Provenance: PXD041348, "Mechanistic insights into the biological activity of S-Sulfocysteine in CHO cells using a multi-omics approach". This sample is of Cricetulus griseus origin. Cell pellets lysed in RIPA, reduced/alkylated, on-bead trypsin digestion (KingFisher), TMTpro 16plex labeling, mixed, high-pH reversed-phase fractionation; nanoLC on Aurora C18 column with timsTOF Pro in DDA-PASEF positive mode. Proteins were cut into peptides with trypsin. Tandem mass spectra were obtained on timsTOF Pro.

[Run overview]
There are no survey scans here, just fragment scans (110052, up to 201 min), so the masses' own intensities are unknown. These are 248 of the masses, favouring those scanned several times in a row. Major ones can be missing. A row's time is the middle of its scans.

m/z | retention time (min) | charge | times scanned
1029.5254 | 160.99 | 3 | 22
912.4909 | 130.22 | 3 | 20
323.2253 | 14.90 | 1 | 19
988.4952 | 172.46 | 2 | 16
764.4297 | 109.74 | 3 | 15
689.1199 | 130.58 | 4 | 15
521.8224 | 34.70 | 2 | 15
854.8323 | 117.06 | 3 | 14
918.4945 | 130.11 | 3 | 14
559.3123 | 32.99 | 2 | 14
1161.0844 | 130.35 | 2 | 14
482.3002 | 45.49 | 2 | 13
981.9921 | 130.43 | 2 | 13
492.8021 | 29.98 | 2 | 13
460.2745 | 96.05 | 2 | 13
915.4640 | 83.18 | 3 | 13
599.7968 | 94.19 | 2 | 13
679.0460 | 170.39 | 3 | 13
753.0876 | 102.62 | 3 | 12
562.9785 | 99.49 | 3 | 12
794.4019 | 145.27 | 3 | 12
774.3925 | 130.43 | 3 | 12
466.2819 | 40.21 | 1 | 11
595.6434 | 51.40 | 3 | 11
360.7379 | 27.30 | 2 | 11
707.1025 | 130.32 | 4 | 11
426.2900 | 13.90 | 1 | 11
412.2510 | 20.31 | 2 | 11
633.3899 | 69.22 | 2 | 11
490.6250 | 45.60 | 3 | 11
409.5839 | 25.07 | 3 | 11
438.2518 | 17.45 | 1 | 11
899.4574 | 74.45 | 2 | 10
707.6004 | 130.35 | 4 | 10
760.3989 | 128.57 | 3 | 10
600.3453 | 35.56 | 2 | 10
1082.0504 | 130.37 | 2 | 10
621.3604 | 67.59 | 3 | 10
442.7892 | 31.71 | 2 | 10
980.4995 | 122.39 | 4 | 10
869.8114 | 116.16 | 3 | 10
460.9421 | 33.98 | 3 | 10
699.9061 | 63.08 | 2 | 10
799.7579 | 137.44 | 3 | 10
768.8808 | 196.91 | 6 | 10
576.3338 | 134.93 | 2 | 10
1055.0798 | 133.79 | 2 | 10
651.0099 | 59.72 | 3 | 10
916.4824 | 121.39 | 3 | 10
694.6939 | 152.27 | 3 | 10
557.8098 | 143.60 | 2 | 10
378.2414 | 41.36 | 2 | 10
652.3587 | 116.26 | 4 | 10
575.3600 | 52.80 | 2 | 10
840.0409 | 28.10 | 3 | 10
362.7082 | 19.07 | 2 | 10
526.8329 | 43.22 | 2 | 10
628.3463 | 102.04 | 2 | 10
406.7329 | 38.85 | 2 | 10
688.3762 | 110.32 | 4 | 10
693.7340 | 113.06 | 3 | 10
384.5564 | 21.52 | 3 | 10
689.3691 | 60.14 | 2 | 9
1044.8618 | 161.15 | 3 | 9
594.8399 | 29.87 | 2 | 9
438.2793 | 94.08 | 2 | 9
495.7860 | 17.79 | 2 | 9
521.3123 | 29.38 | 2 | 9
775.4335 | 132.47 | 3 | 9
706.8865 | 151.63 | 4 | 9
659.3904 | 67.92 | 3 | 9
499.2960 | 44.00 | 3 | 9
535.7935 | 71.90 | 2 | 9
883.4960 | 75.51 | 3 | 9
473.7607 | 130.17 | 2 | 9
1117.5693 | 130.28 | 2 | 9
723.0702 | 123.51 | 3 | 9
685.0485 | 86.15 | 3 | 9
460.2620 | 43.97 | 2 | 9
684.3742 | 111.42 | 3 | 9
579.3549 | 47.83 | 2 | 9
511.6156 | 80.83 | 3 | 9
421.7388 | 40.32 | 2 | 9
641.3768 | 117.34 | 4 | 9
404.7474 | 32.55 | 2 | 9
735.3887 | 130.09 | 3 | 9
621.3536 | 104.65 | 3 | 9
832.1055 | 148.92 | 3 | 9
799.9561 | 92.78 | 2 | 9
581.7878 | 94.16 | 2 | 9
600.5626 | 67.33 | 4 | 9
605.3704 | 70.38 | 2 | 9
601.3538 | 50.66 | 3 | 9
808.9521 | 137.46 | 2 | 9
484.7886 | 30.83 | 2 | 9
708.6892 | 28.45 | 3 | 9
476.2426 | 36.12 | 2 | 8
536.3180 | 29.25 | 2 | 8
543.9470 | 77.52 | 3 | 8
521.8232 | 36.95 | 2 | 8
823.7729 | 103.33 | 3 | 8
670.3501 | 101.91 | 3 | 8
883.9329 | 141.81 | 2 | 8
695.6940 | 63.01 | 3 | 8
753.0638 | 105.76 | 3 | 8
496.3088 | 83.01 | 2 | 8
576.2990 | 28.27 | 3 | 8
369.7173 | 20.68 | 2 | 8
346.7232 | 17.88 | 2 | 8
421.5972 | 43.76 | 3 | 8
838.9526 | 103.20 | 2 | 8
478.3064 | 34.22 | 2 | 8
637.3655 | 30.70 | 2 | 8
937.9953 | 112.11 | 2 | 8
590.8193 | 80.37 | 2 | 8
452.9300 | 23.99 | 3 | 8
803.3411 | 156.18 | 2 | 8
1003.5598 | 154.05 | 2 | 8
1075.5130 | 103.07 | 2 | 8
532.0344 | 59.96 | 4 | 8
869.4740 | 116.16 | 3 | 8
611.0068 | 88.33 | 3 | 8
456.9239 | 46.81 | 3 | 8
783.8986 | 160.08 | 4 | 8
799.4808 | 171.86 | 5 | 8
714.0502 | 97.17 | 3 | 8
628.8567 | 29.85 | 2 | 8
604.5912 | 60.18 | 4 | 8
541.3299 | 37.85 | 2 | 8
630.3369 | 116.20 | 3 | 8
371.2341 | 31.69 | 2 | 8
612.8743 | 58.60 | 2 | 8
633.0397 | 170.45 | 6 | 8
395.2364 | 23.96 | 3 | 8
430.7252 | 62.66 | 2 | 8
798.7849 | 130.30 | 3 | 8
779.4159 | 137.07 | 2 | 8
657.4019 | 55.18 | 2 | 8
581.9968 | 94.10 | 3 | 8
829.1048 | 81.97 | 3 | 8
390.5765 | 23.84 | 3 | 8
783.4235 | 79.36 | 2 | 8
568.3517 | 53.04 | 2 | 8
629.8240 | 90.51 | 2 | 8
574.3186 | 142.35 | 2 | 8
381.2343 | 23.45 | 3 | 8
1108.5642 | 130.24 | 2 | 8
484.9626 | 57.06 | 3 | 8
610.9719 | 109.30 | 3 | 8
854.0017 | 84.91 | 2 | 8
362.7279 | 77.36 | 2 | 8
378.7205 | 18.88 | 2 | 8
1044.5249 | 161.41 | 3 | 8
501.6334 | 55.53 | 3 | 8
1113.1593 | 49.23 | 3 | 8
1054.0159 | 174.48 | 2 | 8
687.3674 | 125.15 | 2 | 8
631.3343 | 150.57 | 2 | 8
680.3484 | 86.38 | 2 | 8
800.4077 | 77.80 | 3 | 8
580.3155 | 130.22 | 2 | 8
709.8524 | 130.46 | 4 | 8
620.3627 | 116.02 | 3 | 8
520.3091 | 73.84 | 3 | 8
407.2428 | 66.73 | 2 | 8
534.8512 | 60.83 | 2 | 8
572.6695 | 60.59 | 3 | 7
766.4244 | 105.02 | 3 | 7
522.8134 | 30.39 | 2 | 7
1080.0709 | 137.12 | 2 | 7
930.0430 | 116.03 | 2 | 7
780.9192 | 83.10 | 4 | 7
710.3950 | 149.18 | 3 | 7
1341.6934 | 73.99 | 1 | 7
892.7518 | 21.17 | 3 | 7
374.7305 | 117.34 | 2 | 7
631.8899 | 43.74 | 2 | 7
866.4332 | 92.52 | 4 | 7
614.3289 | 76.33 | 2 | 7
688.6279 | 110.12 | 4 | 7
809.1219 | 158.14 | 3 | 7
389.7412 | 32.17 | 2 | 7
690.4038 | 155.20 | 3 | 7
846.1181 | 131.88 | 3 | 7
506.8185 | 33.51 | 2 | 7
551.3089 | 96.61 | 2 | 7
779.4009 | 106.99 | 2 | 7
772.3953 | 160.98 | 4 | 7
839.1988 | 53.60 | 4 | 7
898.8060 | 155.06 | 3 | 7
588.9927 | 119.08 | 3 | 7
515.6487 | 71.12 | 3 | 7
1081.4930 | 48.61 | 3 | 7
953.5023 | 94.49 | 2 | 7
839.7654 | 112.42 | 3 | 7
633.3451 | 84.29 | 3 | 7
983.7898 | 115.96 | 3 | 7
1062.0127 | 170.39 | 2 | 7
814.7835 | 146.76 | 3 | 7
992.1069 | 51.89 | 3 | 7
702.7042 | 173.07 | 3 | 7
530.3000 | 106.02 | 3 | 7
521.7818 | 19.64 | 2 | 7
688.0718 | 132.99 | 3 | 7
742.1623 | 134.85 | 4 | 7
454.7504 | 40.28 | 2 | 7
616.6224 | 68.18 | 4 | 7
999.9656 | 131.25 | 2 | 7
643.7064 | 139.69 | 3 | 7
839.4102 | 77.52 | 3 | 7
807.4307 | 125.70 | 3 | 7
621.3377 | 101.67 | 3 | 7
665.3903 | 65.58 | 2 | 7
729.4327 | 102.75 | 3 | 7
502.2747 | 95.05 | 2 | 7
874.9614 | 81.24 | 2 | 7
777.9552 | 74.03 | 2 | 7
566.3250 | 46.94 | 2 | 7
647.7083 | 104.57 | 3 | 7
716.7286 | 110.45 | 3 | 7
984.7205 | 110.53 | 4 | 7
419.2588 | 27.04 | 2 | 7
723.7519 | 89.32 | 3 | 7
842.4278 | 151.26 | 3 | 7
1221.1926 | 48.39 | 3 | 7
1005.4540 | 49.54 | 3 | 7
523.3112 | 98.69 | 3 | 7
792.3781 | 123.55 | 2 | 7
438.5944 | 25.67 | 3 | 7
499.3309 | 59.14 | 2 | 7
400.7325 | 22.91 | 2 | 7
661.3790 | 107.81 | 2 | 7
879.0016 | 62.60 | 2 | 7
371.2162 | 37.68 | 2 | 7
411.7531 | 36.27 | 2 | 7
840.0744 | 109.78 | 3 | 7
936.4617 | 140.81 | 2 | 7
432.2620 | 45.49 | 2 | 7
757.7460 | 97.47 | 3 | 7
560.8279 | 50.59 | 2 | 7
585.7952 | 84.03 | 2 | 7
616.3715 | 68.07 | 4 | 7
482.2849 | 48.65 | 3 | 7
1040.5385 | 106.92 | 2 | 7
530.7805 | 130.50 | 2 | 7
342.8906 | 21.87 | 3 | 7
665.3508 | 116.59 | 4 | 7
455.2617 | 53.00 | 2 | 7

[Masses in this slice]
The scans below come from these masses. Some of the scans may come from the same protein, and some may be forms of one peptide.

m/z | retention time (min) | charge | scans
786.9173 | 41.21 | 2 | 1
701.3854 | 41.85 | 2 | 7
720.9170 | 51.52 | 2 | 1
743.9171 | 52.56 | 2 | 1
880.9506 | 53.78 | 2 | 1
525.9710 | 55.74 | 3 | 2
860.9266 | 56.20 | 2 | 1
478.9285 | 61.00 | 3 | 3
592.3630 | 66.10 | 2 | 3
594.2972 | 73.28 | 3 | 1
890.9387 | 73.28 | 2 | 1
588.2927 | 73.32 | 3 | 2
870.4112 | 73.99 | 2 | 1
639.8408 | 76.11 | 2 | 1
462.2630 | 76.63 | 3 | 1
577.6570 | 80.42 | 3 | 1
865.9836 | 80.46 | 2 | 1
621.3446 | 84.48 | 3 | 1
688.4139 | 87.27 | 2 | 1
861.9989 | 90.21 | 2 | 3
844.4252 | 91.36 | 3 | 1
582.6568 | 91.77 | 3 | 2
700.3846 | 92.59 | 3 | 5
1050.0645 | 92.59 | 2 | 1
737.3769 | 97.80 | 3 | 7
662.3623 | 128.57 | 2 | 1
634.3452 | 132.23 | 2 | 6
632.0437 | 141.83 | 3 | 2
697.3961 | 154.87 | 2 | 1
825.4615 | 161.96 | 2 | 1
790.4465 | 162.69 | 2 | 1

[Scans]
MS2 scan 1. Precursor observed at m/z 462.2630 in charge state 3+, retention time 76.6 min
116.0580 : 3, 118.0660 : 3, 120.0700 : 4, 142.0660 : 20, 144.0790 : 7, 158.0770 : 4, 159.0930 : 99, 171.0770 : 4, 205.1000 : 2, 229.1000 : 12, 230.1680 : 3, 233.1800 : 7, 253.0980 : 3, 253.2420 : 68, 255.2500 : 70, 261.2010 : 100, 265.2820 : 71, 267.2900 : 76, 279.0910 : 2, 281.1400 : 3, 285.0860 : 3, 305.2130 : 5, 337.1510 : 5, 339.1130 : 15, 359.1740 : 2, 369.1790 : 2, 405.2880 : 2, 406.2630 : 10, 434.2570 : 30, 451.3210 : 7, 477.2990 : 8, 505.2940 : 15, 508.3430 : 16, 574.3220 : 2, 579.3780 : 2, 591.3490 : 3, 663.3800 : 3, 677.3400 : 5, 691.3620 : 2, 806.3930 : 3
Interpretation: [TMTpro]-EAWDAGK[TMTpro] (0.99)
Peak labels: W immonium at 159.09, cleaved tag at 305.21, a1 at 406.26, b1 at 434.26, y1 at 451.32, a2 at 477.30, b2 at 505.29, y2 at 508.34, y3 at 579.38, a3 at 663.38, b3 at 691.36, b4 at 806.39

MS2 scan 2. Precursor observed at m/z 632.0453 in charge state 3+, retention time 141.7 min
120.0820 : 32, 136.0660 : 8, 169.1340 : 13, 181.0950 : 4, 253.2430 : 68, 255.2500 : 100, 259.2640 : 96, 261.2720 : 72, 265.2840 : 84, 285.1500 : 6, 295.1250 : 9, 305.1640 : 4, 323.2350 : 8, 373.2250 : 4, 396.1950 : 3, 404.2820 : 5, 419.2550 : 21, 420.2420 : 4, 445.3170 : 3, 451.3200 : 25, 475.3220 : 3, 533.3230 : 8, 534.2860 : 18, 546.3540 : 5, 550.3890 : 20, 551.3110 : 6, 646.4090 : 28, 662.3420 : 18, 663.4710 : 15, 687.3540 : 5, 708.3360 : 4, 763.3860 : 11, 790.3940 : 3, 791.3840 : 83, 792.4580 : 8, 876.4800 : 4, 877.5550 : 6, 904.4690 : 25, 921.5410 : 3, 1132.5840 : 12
Interpretation: [TMTpro]-NDQELIDVLVK[TMTpro] (0.99)
Peak labels: b1 at 419.26, y1 at 451.32, b2 at 534.29, y2 at 550.39, b3 at 662.34, y3 at 663.47, a4 at 763.39, b4 at 791.38, a5 at 876.48, b5 at 904.47, b7 at 1132.58

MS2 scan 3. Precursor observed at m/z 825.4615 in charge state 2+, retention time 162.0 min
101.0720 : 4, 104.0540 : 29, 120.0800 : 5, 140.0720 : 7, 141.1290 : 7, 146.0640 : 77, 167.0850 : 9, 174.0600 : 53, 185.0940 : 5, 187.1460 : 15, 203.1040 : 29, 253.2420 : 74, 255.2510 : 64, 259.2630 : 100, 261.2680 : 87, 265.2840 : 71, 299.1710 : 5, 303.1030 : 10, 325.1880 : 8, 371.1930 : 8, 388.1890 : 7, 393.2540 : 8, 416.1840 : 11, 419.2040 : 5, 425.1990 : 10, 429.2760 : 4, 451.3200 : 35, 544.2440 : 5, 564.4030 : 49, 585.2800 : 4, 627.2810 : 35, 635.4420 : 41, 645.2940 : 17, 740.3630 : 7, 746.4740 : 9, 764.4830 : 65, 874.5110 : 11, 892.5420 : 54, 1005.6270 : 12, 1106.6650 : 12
Interpretation: [Acetyl]-MELQTLQEALK[TMTpro] (0.99)
Peak labels: Q immonium at 101.07, M immonium at 104.05, a1 at 146.06, b1 at 174.06, b2 at 303.10, ELQ internal at 371.19, a3 at 388.19, b3 at 416.18, y1 at 451.32, b4 at 544.24, y2 at 564.40, b5-H2O at 627.28, y3 at 635.44, b5 at 645.29, b6-H2O at 740.36, y4-H2O at 746.47, y4 at 764.48, y5 at 892.54, y6 at 1005.63, y7 at 1106.67

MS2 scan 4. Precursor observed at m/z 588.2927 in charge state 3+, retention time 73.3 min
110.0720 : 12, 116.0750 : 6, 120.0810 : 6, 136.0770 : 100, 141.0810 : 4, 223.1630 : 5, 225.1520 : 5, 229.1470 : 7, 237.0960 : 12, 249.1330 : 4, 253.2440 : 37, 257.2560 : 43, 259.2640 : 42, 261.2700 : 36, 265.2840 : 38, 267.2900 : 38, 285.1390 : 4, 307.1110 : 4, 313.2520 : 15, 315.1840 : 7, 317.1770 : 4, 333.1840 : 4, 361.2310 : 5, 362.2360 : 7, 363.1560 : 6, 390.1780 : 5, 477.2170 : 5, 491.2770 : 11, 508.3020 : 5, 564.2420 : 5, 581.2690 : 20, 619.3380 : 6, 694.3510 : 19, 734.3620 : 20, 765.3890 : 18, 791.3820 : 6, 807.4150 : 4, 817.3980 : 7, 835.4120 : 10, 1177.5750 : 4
Interpretation: [TMTpro]-GEQDTYAISSYS[Dehydrated]R (0.65); else [TMTpro]-GEQDTYAISS[Dehydrated]YSR (0.10); else [TMTpro]-GEQDTYAIS[Dehydrated]SYSR (0.10)
Peak labels for the leading candidate: Y immonium at 136.08, b1 at 362.24, y3-NH3 at 390.18, b2 at 491.28, y5-NH3 at 564.24, y5 at 581.27, b3 at 619.34, y6 at 694.35, b4 at 734.36, y7 at 765.39, a5 at 807.42, b5-H2O at 817.40, b5 at 835.41

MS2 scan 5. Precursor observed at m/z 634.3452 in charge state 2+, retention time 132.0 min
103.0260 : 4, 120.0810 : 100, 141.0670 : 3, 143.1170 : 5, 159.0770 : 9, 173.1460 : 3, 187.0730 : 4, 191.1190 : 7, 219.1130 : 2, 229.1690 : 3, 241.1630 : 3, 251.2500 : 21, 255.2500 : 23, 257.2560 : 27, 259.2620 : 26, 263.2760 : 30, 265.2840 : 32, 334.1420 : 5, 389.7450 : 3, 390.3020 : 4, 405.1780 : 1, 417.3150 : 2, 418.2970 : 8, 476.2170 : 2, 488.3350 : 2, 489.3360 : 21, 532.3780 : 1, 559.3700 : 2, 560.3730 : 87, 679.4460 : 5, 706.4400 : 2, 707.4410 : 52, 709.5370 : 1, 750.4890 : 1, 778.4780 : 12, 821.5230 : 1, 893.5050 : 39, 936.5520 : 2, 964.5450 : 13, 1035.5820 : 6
Interpretation: [TMTpro]-IAAFADAAVD (0.99)
Peak labels: F immonium at 120.08, AD-CO internal at 159.08, AD internal at 187.07, AF-CO internal at 191.12, AF internal at 219.11, FAD internal at 334.14, a1 at 390.30, AFAD internal at 405.18, b1 at 418.30, b2 at 489.34, a3 at 532.38, b3 at 560.37, a4 at 679.45, b4 at 707.44, b5 at 778.48, b6 at 893.51, a7 at 936.55, b7 at 964.55, b8 at 1035.58

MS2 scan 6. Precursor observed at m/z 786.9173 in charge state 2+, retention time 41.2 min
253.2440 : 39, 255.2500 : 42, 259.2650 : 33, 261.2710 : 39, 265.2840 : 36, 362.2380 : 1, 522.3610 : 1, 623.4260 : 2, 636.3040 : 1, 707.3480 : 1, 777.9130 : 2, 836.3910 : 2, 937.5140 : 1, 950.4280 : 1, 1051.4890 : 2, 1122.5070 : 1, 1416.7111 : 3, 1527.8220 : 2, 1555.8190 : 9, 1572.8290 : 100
Interpretation: [TMTpro]-GNC[Carbamidomethyl]AENTAK[TMTpro] (0.90)
Peak labels: b1 at 362.24, y2 at 522.36, b3 at 636.30, b4 at 707.35, precursor-H2O^2 at 777.91, b5 at 836.39, y6 at 937.51, b6 at 950.43, b7 at 1051.49, b8 at 1122.51, precursor at 1572.83

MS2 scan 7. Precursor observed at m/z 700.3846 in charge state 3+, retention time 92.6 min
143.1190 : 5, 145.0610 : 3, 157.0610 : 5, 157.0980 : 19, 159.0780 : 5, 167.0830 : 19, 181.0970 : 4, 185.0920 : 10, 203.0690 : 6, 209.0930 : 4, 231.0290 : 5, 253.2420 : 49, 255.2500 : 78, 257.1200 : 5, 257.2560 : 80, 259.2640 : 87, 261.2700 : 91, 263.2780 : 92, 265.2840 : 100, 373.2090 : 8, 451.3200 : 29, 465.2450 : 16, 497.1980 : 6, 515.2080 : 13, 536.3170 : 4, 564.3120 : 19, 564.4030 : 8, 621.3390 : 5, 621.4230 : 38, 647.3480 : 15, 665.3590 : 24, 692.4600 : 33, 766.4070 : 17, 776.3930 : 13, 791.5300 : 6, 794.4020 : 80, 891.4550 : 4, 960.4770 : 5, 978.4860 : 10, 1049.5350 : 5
Interpretation: [TMTpro]-C[Carbamidomethyl]VTEPSAGSDVAGIK[TMTpro] (0.99)
Peak labels: y1 at 451.32, b1 at 465.25, PSAGSD internal at 515.21, a2 at 536.32, b2 at 564.31, y2 at 564.40, y3 at 621.42, b3-H2O at 647.35, b3 at 665.36, y4 at 692.46, a4 at 766.41, b4-H2O at 776.39, y5 at 791.53, b4 at 794.40, b5 at 891.46, b6-H2O at 960.48, b6 at 978.49

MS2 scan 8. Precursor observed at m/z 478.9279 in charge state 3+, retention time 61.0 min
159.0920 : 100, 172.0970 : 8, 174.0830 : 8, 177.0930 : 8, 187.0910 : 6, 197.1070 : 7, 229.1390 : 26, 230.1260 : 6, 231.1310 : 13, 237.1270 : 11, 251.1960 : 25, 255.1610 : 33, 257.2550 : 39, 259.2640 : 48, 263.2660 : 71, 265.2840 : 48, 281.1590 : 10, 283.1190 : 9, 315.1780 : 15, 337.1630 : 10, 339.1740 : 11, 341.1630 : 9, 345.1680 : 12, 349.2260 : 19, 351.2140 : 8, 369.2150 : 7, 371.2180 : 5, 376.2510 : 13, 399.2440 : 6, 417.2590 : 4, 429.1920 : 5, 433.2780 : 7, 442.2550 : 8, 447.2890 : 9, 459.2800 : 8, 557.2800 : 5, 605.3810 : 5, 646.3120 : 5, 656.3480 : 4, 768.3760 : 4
Interpretation: [TMTpro]-AAWEVDAGRR (0.55)
Peak labels: W immonium at 159.09, y3-NH3 at 371.22, b1 at 376.25, y4-NH3 at 442.26, b2 at 447.29, y4 at 459.28, y5-NH3 at 557.28, a3 at 605.38, y6-NH3 at 656.35

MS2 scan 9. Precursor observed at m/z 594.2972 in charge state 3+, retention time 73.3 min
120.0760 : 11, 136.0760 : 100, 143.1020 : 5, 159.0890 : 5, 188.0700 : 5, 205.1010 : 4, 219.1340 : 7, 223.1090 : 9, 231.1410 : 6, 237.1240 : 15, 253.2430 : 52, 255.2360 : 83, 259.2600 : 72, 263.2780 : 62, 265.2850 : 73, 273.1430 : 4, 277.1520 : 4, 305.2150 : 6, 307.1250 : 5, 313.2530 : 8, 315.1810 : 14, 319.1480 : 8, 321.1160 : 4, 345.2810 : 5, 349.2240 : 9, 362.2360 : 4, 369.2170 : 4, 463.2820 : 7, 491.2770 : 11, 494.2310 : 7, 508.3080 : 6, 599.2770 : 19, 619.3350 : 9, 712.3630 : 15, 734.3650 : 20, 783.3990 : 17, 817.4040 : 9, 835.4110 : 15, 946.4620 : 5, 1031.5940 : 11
Interpretation: [TMTpro]-GEQDTYAISSYSR (0.99)
Peak labels: Y immonium at 136.08, cleaved tag at 305.22, b1 at 362.24, a2 at 463.28, b2 at 491.28, y4-H2O at 494.23, y5 at 599.28, b3 at 619.34, y6 at 712.36, b4 at 734.37, y7 at 783.40, b5-H2O at 817.40, b5 at 835.41, y8 at 946.46

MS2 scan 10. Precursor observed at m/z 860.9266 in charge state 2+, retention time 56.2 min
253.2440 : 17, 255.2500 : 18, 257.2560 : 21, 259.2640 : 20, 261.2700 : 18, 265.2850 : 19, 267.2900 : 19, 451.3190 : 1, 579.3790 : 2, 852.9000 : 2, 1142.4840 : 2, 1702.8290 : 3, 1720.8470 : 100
Interpretation: [TMTpro]-C[Carbamidomethyl]SMNTEDGAK[TMTpro] (0.60)
Peak labels: y1 at 451.32, y3 at 579.38, b7 at 1142.48, precursor at 1720.85

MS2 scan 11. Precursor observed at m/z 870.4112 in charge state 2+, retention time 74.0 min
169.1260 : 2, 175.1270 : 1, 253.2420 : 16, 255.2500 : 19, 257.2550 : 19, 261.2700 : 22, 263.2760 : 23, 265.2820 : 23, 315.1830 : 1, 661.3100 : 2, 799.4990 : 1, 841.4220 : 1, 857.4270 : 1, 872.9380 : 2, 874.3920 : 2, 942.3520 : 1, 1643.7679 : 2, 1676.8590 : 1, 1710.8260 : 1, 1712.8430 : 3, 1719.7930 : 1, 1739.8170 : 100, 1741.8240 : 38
Interpretation: [TMTpro]-IMSC[Carbamidomethyl]APDTQC[Carbamidomethyl]PR (0.60)
Peak labels: y5 at 661.31, precursor at 1739.82

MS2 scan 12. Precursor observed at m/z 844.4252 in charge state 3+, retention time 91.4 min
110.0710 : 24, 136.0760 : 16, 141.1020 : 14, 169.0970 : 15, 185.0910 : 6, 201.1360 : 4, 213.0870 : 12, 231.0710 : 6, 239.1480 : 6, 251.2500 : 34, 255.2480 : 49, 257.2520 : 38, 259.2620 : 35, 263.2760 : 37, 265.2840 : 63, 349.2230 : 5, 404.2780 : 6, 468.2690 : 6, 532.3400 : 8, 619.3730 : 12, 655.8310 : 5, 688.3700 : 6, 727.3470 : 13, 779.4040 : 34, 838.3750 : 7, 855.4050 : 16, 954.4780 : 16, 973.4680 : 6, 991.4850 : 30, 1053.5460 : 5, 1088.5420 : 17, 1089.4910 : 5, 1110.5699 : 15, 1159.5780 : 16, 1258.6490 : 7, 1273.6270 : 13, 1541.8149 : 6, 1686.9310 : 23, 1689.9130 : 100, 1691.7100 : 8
Interpretation: [TMTpro]-VQSC[Carbamidomethyl]PDPAVYGVVQSGDHVGR (0.99)
Peak labels: H immonium at 110.07, Y immonium at 136.08, b1 at 404.28, y4 at 468.27, b2 at 532.34, b3 at 619.37, y7 at 727.35, b4 at 779.40, y8-NH3 at 838.38, y8 at 855.41, y9 at 954.48, b6-H2O at 973.47, b6 at 991.49, y10 at 1053.55, b7 at 1088.54, y11 at 1110.57, b8 at 1159.58, b9 at 1258.65, y12 at 1273.63

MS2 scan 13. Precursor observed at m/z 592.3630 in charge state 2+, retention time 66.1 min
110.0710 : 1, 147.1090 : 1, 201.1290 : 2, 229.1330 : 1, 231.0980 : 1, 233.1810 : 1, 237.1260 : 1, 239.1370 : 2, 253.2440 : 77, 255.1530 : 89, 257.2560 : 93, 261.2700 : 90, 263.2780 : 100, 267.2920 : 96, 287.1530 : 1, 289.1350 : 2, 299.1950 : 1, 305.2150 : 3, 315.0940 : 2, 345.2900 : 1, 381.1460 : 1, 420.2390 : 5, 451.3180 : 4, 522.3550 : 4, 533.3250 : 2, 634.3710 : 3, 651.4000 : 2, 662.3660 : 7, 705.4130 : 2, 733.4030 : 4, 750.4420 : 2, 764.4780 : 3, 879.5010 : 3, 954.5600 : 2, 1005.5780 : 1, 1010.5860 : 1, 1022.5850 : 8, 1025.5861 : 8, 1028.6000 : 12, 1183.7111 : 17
Interpretation: unknown

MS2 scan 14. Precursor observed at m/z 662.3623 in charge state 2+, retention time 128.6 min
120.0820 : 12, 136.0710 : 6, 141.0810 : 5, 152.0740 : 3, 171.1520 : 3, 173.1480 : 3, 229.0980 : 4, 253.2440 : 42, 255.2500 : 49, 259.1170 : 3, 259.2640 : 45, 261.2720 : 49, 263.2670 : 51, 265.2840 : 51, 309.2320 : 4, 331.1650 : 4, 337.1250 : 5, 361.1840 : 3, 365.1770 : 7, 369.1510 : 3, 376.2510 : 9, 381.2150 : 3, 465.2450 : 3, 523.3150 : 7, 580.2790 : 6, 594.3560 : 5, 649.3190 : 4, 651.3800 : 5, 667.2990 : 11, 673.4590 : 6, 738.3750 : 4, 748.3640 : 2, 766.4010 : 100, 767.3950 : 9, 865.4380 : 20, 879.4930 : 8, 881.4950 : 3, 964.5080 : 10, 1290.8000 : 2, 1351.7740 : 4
Interpretation: [TMTpro]-AFAGDIANQL (0.98)
Peak labels: F immonium at 120.08, b1 at 376.25, b2 at 523.32, b3 at 594.36, b4 at 651.38, b5 at 766.40, b6 at 879.49

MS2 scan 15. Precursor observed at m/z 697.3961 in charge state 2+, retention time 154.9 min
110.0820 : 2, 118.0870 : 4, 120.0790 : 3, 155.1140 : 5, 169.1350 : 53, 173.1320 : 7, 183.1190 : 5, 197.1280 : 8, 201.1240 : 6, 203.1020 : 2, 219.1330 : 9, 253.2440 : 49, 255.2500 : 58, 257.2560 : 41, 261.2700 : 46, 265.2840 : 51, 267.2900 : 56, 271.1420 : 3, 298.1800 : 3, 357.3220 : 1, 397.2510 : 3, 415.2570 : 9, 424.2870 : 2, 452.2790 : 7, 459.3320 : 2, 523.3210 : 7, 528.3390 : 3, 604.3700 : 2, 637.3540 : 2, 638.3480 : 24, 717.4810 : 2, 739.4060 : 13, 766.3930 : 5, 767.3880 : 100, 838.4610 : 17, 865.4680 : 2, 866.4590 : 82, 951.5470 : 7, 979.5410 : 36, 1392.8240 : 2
Interpretation: [TMTpro]-FADEVIPVTV (0.99)
Peak labels: y1 at 118.09, F immonium at 120.08, y2-H2O at 201.12, y2 at 219.13, y4 at 415.26, a1 at 424.29, b1 at 452.28, b2 at 523.32, y5 at 528.34, b3 at 638.35, b4 at 767.39, a5 at 838.46, b5 at 866.46, a6 at 951.55, b6 at 979.54

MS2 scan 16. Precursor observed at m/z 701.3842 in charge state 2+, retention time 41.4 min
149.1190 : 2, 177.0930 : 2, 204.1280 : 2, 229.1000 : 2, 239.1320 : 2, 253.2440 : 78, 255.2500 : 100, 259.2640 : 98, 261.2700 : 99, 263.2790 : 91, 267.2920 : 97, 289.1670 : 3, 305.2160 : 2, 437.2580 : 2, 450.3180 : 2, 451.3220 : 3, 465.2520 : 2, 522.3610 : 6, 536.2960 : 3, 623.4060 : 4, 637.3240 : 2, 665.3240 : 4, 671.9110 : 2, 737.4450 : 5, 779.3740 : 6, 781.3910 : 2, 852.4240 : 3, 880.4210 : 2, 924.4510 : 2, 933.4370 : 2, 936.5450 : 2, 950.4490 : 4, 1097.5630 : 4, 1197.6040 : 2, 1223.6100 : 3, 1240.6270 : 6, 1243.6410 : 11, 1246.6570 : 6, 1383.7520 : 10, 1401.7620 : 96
Compared with scan 6, the neutral mass is about 171.07 Da lighter. Shared peaks include scan 6's y2. Moved by the same mass: scan 6's b5 to 665.32 (b3 here), b6 to 779.37 (b4 here), b7 to 880.42 (b5 here).
Interpretation: [TMTpro]-C[Carbamidomethyl]AENTAK[TMTpro] (0.75)
Peak labels: cleaved tag at 305.22, a1 at 437.26, y1 at 451.32, b1 at 465.25, y2 at 522.36, y3 at 623.41, a3 at 637.32, b3 at 665.32, y4 at 737.45, b4 at 779.37, a5 at 852.42, b5 at 880.42, b6-H2O at 933.44

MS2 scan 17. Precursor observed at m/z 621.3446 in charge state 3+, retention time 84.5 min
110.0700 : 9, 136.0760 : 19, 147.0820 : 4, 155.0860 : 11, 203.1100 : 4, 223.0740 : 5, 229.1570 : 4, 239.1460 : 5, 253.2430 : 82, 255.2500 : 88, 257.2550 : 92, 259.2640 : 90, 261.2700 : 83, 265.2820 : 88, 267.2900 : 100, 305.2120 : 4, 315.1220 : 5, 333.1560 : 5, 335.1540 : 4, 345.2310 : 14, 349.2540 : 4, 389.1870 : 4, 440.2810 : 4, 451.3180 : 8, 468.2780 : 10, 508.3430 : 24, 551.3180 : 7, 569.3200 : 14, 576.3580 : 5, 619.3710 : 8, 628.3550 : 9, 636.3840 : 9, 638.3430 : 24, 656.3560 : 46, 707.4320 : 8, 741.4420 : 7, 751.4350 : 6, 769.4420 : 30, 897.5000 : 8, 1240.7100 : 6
Interpretation: [TMTpro]-YTSLQEEAQGK[TMTpro] (0.99)
Peak labels: Y immonium at 136.08, cleaved tag at 305.21, a1 at 440.28, y1 at 451.32, b1 at 468.28, y2 at 508.34, b2-H2O at 551.32, b2 at 569.32, y3-NH3 at 619.37, a3 at 628.36, b3-H2O at 638.34, b3 at 656.36, y4 at 707.43, a4 at 741.44, b4-H2O at 751.44, b4 at 769.44, b5 at 897.50

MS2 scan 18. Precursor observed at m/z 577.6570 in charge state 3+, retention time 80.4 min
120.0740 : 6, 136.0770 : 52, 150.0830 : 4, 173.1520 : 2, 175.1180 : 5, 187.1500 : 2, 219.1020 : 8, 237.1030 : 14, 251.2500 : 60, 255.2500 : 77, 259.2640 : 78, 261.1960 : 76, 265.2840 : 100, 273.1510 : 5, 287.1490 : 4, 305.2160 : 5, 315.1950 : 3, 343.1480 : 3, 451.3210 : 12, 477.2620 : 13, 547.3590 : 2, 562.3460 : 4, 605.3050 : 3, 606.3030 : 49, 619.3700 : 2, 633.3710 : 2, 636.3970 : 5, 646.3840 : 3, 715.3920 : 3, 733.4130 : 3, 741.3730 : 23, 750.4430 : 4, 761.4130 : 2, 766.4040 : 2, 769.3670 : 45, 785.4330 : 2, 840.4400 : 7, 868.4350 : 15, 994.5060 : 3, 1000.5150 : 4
Interpretation: [TMTpro]-GDEYVINGQK[TMTpro] (0.99)
Peak labels: Y immonium at 136.08, cleaved tag at 305.22, y1 at 451.32, b2 at 477.26, y2-NH3 at 562.35, b3 at 606.30, y3-NH3 at 619.37, y3 at 636.40, y4-NH3 at 733.41, a4 at 741.37, y4 at 750.44, b4 at 769.37, a5 at 840.44, b5 at 868.44

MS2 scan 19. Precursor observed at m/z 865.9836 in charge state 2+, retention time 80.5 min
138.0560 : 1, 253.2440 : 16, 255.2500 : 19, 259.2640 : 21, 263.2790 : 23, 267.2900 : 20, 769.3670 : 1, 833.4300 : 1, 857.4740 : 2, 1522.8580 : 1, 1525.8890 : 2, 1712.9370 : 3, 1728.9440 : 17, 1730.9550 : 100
Interpretation: [TMTpro]-GDEYVINGQK[TMTpro] (0.60)
Peak labels: b4 at 769.37, precursor-NH3^2 at 857.47, precursor at 1730.96

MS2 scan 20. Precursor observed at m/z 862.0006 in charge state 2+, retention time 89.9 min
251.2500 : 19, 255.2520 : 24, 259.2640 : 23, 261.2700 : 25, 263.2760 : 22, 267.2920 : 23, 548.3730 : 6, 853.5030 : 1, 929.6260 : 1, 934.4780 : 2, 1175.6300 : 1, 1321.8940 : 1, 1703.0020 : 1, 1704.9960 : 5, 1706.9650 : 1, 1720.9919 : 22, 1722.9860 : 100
Interpretation: [TMTpro]-IGNTEDGALPK[TMTpro] (0.60)
Peak labels: y2 at 548.37, b6 at 934.48, b9 at 1175.63, precursor at 1722.99

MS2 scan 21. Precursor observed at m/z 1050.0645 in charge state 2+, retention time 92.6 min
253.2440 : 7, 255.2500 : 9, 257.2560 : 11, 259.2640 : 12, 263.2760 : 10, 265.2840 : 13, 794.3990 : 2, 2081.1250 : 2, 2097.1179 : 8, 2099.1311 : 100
Interpretation: [TMTpro]-C[Carbamidomethyl]VTEPSAGSDVAGIK[TMTpro] (0.60)
Peak labels: b4 at 794.40, precursor at 2099.13

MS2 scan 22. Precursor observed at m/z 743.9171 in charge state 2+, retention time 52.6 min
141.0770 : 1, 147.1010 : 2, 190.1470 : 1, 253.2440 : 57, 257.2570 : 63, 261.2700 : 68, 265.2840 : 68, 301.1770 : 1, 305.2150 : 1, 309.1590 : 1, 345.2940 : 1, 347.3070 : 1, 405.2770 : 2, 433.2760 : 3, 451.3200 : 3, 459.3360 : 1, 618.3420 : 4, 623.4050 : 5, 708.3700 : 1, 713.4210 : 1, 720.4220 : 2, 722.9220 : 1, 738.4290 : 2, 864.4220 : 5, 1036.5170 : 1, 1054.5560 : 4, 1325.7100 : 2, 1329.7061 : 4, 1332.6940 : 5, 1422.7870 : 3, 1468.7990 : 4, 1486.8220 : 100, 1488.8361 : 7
Interpretation: [TMTpro]-QGQMDTAK[TMTpro] (0.90)
Peak labels: cleaved tag at 305.22, a1 at 405.28, b1 at 433.28, y1 at 451.32, b3 at 618.34, y3 at 623.41, y4-H2O at 720.42, y4 at 738.43, b5 at 864.42, b7 at 1036.52, y7 at 1054.56, precursor at 1486.82

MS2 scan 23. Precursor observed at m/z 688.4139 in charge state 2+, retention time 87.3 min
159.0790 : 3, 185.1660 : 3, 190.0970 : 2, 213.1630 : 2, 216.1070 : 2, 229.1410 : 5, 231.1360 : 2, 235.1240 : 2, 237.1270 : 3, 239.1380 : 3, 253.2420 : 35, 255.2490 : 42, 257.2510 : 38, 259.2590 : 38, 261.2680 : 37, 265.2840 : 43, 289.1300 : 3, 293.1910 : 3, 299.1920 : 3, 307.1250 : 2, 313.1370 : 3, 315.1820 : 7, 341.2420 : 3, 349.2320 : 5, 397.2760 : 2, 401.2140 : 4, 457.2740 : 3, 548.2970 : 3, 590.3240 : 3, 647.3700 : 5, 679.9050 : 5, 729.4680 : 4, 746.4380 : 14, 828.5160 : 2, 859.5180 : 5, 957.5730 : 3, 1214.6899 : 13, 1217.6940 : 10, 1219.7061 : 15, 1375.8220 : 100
Interpretation: [TMTpro]-NEVVIVSGVR (0.85)
Peak labels: y4-NH3 at 401.21, b2 at 548.30, b3 at 647.37, precursor-NH3^2 at 679.91, y7 at 729.47, b4 at 746.44, y8 at 828.52, b5 at 859.52, y9 at 957.57, precursor at 1375.82

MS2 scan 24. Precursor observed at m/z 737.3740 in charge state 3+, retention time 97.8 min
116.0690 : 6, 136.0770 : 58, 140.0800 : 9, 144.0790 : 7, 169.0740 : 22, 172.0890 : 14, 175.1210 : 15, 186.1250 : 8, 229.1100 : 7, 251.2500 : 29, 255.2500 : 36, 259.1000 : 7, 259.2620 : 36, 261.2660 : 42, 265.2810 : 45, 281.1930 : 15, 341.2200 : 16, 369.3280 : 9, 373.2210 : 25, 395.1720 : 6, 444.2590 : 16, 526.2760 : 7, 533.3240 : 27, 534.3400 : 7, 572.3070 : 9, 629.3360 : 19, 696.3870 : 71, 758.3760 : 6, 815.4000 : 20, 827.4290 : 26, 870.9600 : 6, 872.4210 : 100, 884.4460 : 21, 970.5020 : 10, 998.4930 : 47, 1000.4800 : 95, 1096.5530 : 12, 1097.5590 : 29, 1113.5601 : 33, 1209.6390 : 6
Interpretation: [TMTpro]-EVYMGNVIQGGEGQAPTR (0.99)
Peak labels: Y immonium at 136.08, y1 at 175.12, VIQ internal at 341.22, y3 at 373.22, y4 at 444.26, b2 at 533.32, y6 at 629.34, b3 at 696.39, y7 at 758.38, y8 at 815.40, b4 at 827.43, y9 at 872.42, b5 at 884.45, a6 at 970.50, b6 at 998.49, y10 at 1000.48, b7 at 1097.56, y11 at 1113.56

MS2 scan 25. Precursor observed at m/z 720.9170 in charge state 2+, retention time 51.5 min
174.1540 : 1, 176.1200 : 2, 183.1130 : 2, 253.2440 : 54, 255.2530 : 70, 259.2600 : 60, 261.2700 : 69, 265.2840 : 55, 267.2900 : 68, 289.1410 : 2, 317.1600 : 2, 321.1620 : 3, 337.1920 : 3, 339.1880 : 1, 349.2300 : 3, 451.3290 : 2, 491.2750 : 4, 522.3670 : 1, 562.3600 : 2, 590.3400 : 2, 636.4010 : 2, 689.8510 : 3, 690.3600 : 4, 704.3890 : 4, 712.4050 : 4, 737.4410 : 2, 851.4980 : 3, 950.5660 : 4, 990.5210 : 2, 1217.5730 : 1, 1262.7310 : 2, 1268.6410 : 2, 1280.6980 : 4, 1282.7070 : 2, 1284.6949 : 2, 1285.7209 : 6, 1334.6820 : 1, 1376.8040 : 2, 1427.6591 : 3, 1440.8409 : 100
Interpretation: [TMTpro]-GEVNTNAK[TMTpro] (0.90)
Peak labels: b2 at 491.28, y2 at 522.37, a3 at 562.36, b3 at 590.34, y3 at 636.40, b4 at 704.39, precursor-NH3^2 at 712.41, y4 at 737.44, y5 at 851.50, y6 at 950.57, b7 at 990.52, precursor at 1440.84

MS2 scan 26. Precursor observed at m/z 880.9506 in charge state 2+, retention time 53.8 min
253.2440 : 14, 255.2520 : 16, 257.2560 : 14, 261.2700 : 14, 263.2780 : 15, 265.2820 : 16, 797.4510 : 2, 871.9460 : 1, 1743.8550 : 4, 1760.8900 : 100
Interpretation: [TMTpro]-NC[Carbamidomethyl]AQGEGSMAK[TMTpro] (0.60)
Peak labels: y5 at 797.45, precursor-H2O^2 at 871.95, precursor at 1760.89

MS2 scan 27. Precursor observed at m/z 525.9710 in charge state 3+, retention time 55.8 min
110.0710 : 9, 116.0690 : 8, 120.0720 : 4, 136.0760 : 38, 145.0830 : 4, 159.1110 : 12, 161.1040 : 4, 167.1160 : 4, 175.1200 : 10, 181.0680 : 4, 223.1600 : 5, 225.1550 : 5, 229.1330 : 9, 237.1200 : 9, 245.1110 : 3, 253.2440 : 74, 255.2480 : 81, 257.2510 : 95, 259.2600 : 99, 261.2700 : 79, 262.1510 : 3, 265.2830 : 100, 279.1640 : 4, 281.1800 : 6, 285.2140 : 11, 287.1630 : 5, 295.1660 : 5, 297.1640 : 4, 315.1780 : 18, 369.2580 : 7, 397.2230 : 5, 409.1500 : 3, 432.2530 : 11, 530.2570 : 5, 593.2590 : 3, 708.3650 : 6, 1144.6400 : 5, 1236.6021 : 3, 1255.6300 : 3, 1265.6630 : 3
Interpretation: [TMTpro]-K[TMTpro]YEDAVSR (0.90)
Peak labels: Y immonium at 136.08, y1 at 175.12, y2 at 262.15, b1^2 at 369.26, y4 at 432.25, y5-NH3 at 530.26, b4 at 1144.64

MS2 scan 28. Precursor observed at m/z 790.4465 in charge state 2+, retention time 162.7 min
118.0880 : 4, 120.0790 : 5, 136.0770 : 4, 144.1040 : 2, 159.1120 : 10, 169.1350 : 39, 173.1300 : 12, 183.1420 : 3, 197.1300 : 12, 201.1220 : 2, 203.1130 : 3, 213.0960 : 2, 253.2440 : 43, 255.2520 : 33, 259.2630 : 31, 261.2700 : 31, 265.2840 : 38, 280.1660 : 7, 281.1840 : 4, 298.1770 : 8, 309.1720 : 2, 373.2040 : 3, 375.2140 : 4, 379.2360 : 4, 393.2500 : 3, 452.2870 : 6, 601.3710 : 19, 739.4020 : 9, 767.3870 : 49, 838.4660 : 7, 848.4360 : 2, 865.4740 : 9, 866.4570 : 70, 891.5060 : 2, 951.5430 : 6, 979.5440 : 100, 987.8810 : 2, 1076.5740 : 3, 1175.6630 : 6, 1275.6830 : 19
Relative to scan 15, the neutral mass is about 186.10 Da heavier. The peaks in common include scan 15's b1, b4, b5, b6 and y1.
Interpretation: [TMTpro]-FADEVIPVTVSV (0.99)
Peak labels: y1 at 118.09, F immonium at 120.08, PVT-H2O internal at 280.17, PVT internal at 298.18, b1 at 452.29, b4 at 767.39, a5 at 838.47, b5-H2O at 848.44, b5 at 866.46, a6 at 951.54, b6 at 979.54, b7 at 1076.57, b8 at 1175.66

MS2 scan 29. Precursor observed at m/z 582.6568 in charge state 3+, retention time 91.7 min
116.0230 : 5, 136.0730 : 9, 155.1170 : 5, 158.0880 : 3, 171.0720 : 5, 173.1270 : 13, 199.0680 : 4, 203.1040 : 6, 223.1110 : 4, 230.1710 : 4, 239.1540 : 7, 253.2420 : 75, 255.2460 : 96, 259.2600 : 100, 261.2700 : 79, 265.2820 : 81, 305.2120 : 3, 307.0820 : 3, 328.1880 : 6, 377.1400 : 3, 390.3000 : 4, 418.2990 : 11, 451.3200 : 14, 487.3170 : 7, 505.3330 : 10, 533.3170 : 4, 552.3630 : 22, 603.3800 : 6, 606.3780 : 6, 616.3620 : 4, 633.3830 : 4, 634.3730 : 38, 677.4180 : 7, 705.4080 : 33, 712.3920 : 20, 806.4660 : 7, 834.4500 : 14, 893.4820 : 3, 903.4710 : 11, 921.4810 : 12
Interpretation: [TMTpro]-ISEAESLC[Carbamidomethyl]TK[TMTpro] (0.99)
Peak labels: cleaved tag at 305.21, a1 at 390.30, b1 at 418.30, y1 at 451.32, b2-H2O at 487.32, b2 at 505.33, y2 at 552.36, a3 at 606.38, b3-H2O at 616.36, b3 at 634.37, a4 at 677.42, b4 at 705.41, y3 at 712.39, b5 at 834.45, a6 at 893.48, b6-H2O at 903.47, b6 at 921.48

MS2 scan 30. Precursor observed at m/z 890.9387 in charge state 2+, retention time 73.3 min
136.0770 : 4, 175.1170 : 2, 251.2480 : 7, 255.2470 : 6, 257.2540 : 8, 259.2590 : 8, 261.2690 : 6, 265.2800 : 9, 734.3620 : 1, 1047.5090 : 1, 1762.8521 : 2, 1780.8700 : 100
Interpretation: [TMTpro]-GEQDTYAISSYSR (0.60)
Peak labels: Y immonium at 136.08, y1 at 175.12, b4 at 734.36, y9 at 1047.51, precursor at 1780.87

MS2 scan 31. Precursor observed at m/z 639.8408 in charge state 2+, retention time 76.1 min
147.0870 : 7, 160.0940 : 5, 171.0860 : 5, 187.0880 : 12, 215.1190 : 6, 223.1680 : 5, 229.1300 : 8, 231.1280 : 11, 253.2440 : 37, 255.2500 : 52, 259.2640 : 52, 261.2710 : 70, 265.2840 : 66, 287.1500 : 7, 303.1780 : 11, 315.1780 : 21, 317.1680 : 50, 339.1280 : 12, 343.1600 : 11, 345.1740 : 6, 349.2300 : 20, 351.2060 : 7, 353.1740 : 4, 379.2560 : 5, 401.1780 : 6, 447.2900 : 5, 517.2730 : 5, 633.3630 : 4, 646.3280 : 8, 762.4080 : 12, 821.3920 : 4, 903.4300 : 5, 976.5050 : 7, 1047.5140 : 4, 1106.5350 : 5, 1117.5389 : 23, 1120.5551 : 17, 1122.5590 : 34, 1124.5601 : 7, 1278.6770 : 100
Interpretation: [TMTpro]-AAWEVDAGR (0.90)
Peak labels: y3 at 303.18, y4-NH3 at 401.18, b2 at 447.29, y5 at 517.27, b3 at 633.36, b4 at 762.41, y8 at 903.43, b6 at 976.51, precursor at 1278.68

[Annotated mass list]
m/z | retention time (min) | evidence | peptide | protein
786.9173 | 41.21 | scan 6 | [TMTpro]-GNC[Carbamidomethyl]AENTAK[TMTpro] | Acat1
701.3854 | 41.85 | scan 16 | [TMTpro]-C[Carbamidomethyl]AENTAK[TMTpro] (uncertain) | Acat1, if the peptide is right
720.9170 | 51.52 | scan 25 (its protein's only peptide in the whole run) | [TMTpro]-GEVNTNAK[TMTpro] | Lgals8 (rests on one peptide)
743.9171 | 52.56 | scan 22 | [TMTpro]-QGQMDTAK[TMTpro] | Ttc37
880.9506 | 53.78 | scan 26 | [TMTpro]-NC[Carbamidomethyl]AQGEGSMAK[TMTpro] (uncertain) | Ube2o, if the peptide is right
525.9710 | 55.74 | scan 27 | [TMTpro]-K[TMTpro]YEDAVSR | Ttc37
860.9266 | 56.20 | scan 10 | [TMTpro]-C[Carbamidomethyl]SMNTEDGAK[TMTpro] (uncertain) | Ube2o, if the peptide is right
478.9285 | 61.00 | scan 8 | [TMTpro]-AAWEVDAGRR (uncertain) | Acadm, if the peptide is right
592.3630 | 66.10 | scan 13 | unassigned | -
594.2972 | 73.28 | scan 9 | [TMTpro]-GEQDTYAISSYSR | Acat1
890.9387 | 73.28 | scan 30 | [TMTpro]-GEQDTYAISSYSR (uncertain) | Acat1, if the peptide is right
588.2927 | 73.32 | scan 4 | [TMTpro]-GEQDTYAISSYS[Dehydrated]R (site uncertain) | Acat1
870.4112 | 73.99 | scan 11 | [TMTpro]-IMSC[Carbamidomethyl]APDTQC[Carbamidomethyl]PR (uncertain) | Ube2o, if the peptide is right
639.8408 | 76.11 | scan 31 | [TMTpro]-AAWEVDAGR | Acadm
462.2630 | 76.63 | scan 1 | [TMTpro]-EAWDAGK[TMTpro] | Acat1
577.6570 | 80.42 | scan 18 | [TMTpro]-GDEYVINGQK[TMTpro] | Acadm
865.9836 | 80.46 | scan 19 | [TMTpro]-GDEYVINGQK[TMTpro] (uncertain) | Acadm, if the peptide is right
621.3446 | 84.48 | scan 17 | [TMTpro]-YTSLQEEAQGK[TMTpro] | Kif3a
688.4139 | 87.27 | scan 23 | [TMTpro]-NEVVIVSGVR | Acat1
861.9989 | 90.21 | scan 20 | [TMTpro]-IGNTEDGALPK[TMTpro] (uncertain) | Ube2o, if the peptide is right
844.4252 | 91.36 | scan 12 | [TMTpro]-VQSC[Carbamidomethyl]PDPAVYGVVQSGDHVGR | Ube2o
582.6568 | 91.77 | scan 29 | [TMTpro]-ISEAESLC[Carbamidomethyl]TK[TMTpro] | Ttc37
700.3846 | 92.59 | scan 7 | [TMTpro]-C[Carbamidomethyl]VTEPSAGSDVAGIK[TMTpro] | Acadm
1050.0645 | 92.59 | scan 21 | [TMTpro]-C[Carbamidomethyl]VTEPSAGSDVAGIK[TMTpro] (uncertain) | Acadm, if the peptide is right
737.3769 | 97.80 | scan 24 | [TMTpro]-EVYMGNVIQGGEGQAPTR | Acat1
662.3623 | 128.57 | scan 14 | [TMTpro]-AFAGDIANQL | Acadm
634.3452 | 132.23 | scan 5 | [TMTpro]-IAAFADAAVD | Acat1
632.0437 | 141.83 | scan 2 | [TMTpro]-NDQELIDVLVK[TMTpro] | Ttc37
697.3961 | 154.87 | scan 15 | [TMTpro]-FADEVIPVTV | Acat1
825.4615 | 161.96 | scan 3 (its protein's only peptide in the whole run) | [Acetyl]-MELQTLQEALK[TMTpro] | Phf21a (rests on one peptide)
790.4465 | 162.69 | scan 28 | [TMTpro]-FADEVIPVTVSV | Acat1

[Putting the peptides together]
- Scans 1, 4, 5, 6, 9, 15, 23, 24 and 28: 8 peptides of Acetyl-CoA acetyltransferase, mitochondrial (Acat1, G3I0C8). These scans cover residues 37-46, 85-102, 191-199, 206-218, 221-239 and 309-318 of its 424 residues. Scans 16 and 30 may belong here too.
- Scans 2, 22, 27 and 29: 4 peptides of Superkiller complex protein 3 (Ttc37, G3H761). These scans cover residues 287-294, 1101-1108, 1341-1350 and 1533-1543 of its 1563 residues.
- Scans 7, 14, 18 and 31: 4 peptides of Medium-chain specific acyl-CoA dehydrogenase, mitochondrial (Acadm, A0A9J7F7Y3). These scans cover residues 162-176, 183-192, 343-351 and 362-371 of its 424 residues. Scans 8, 19 and 21 may belong here too.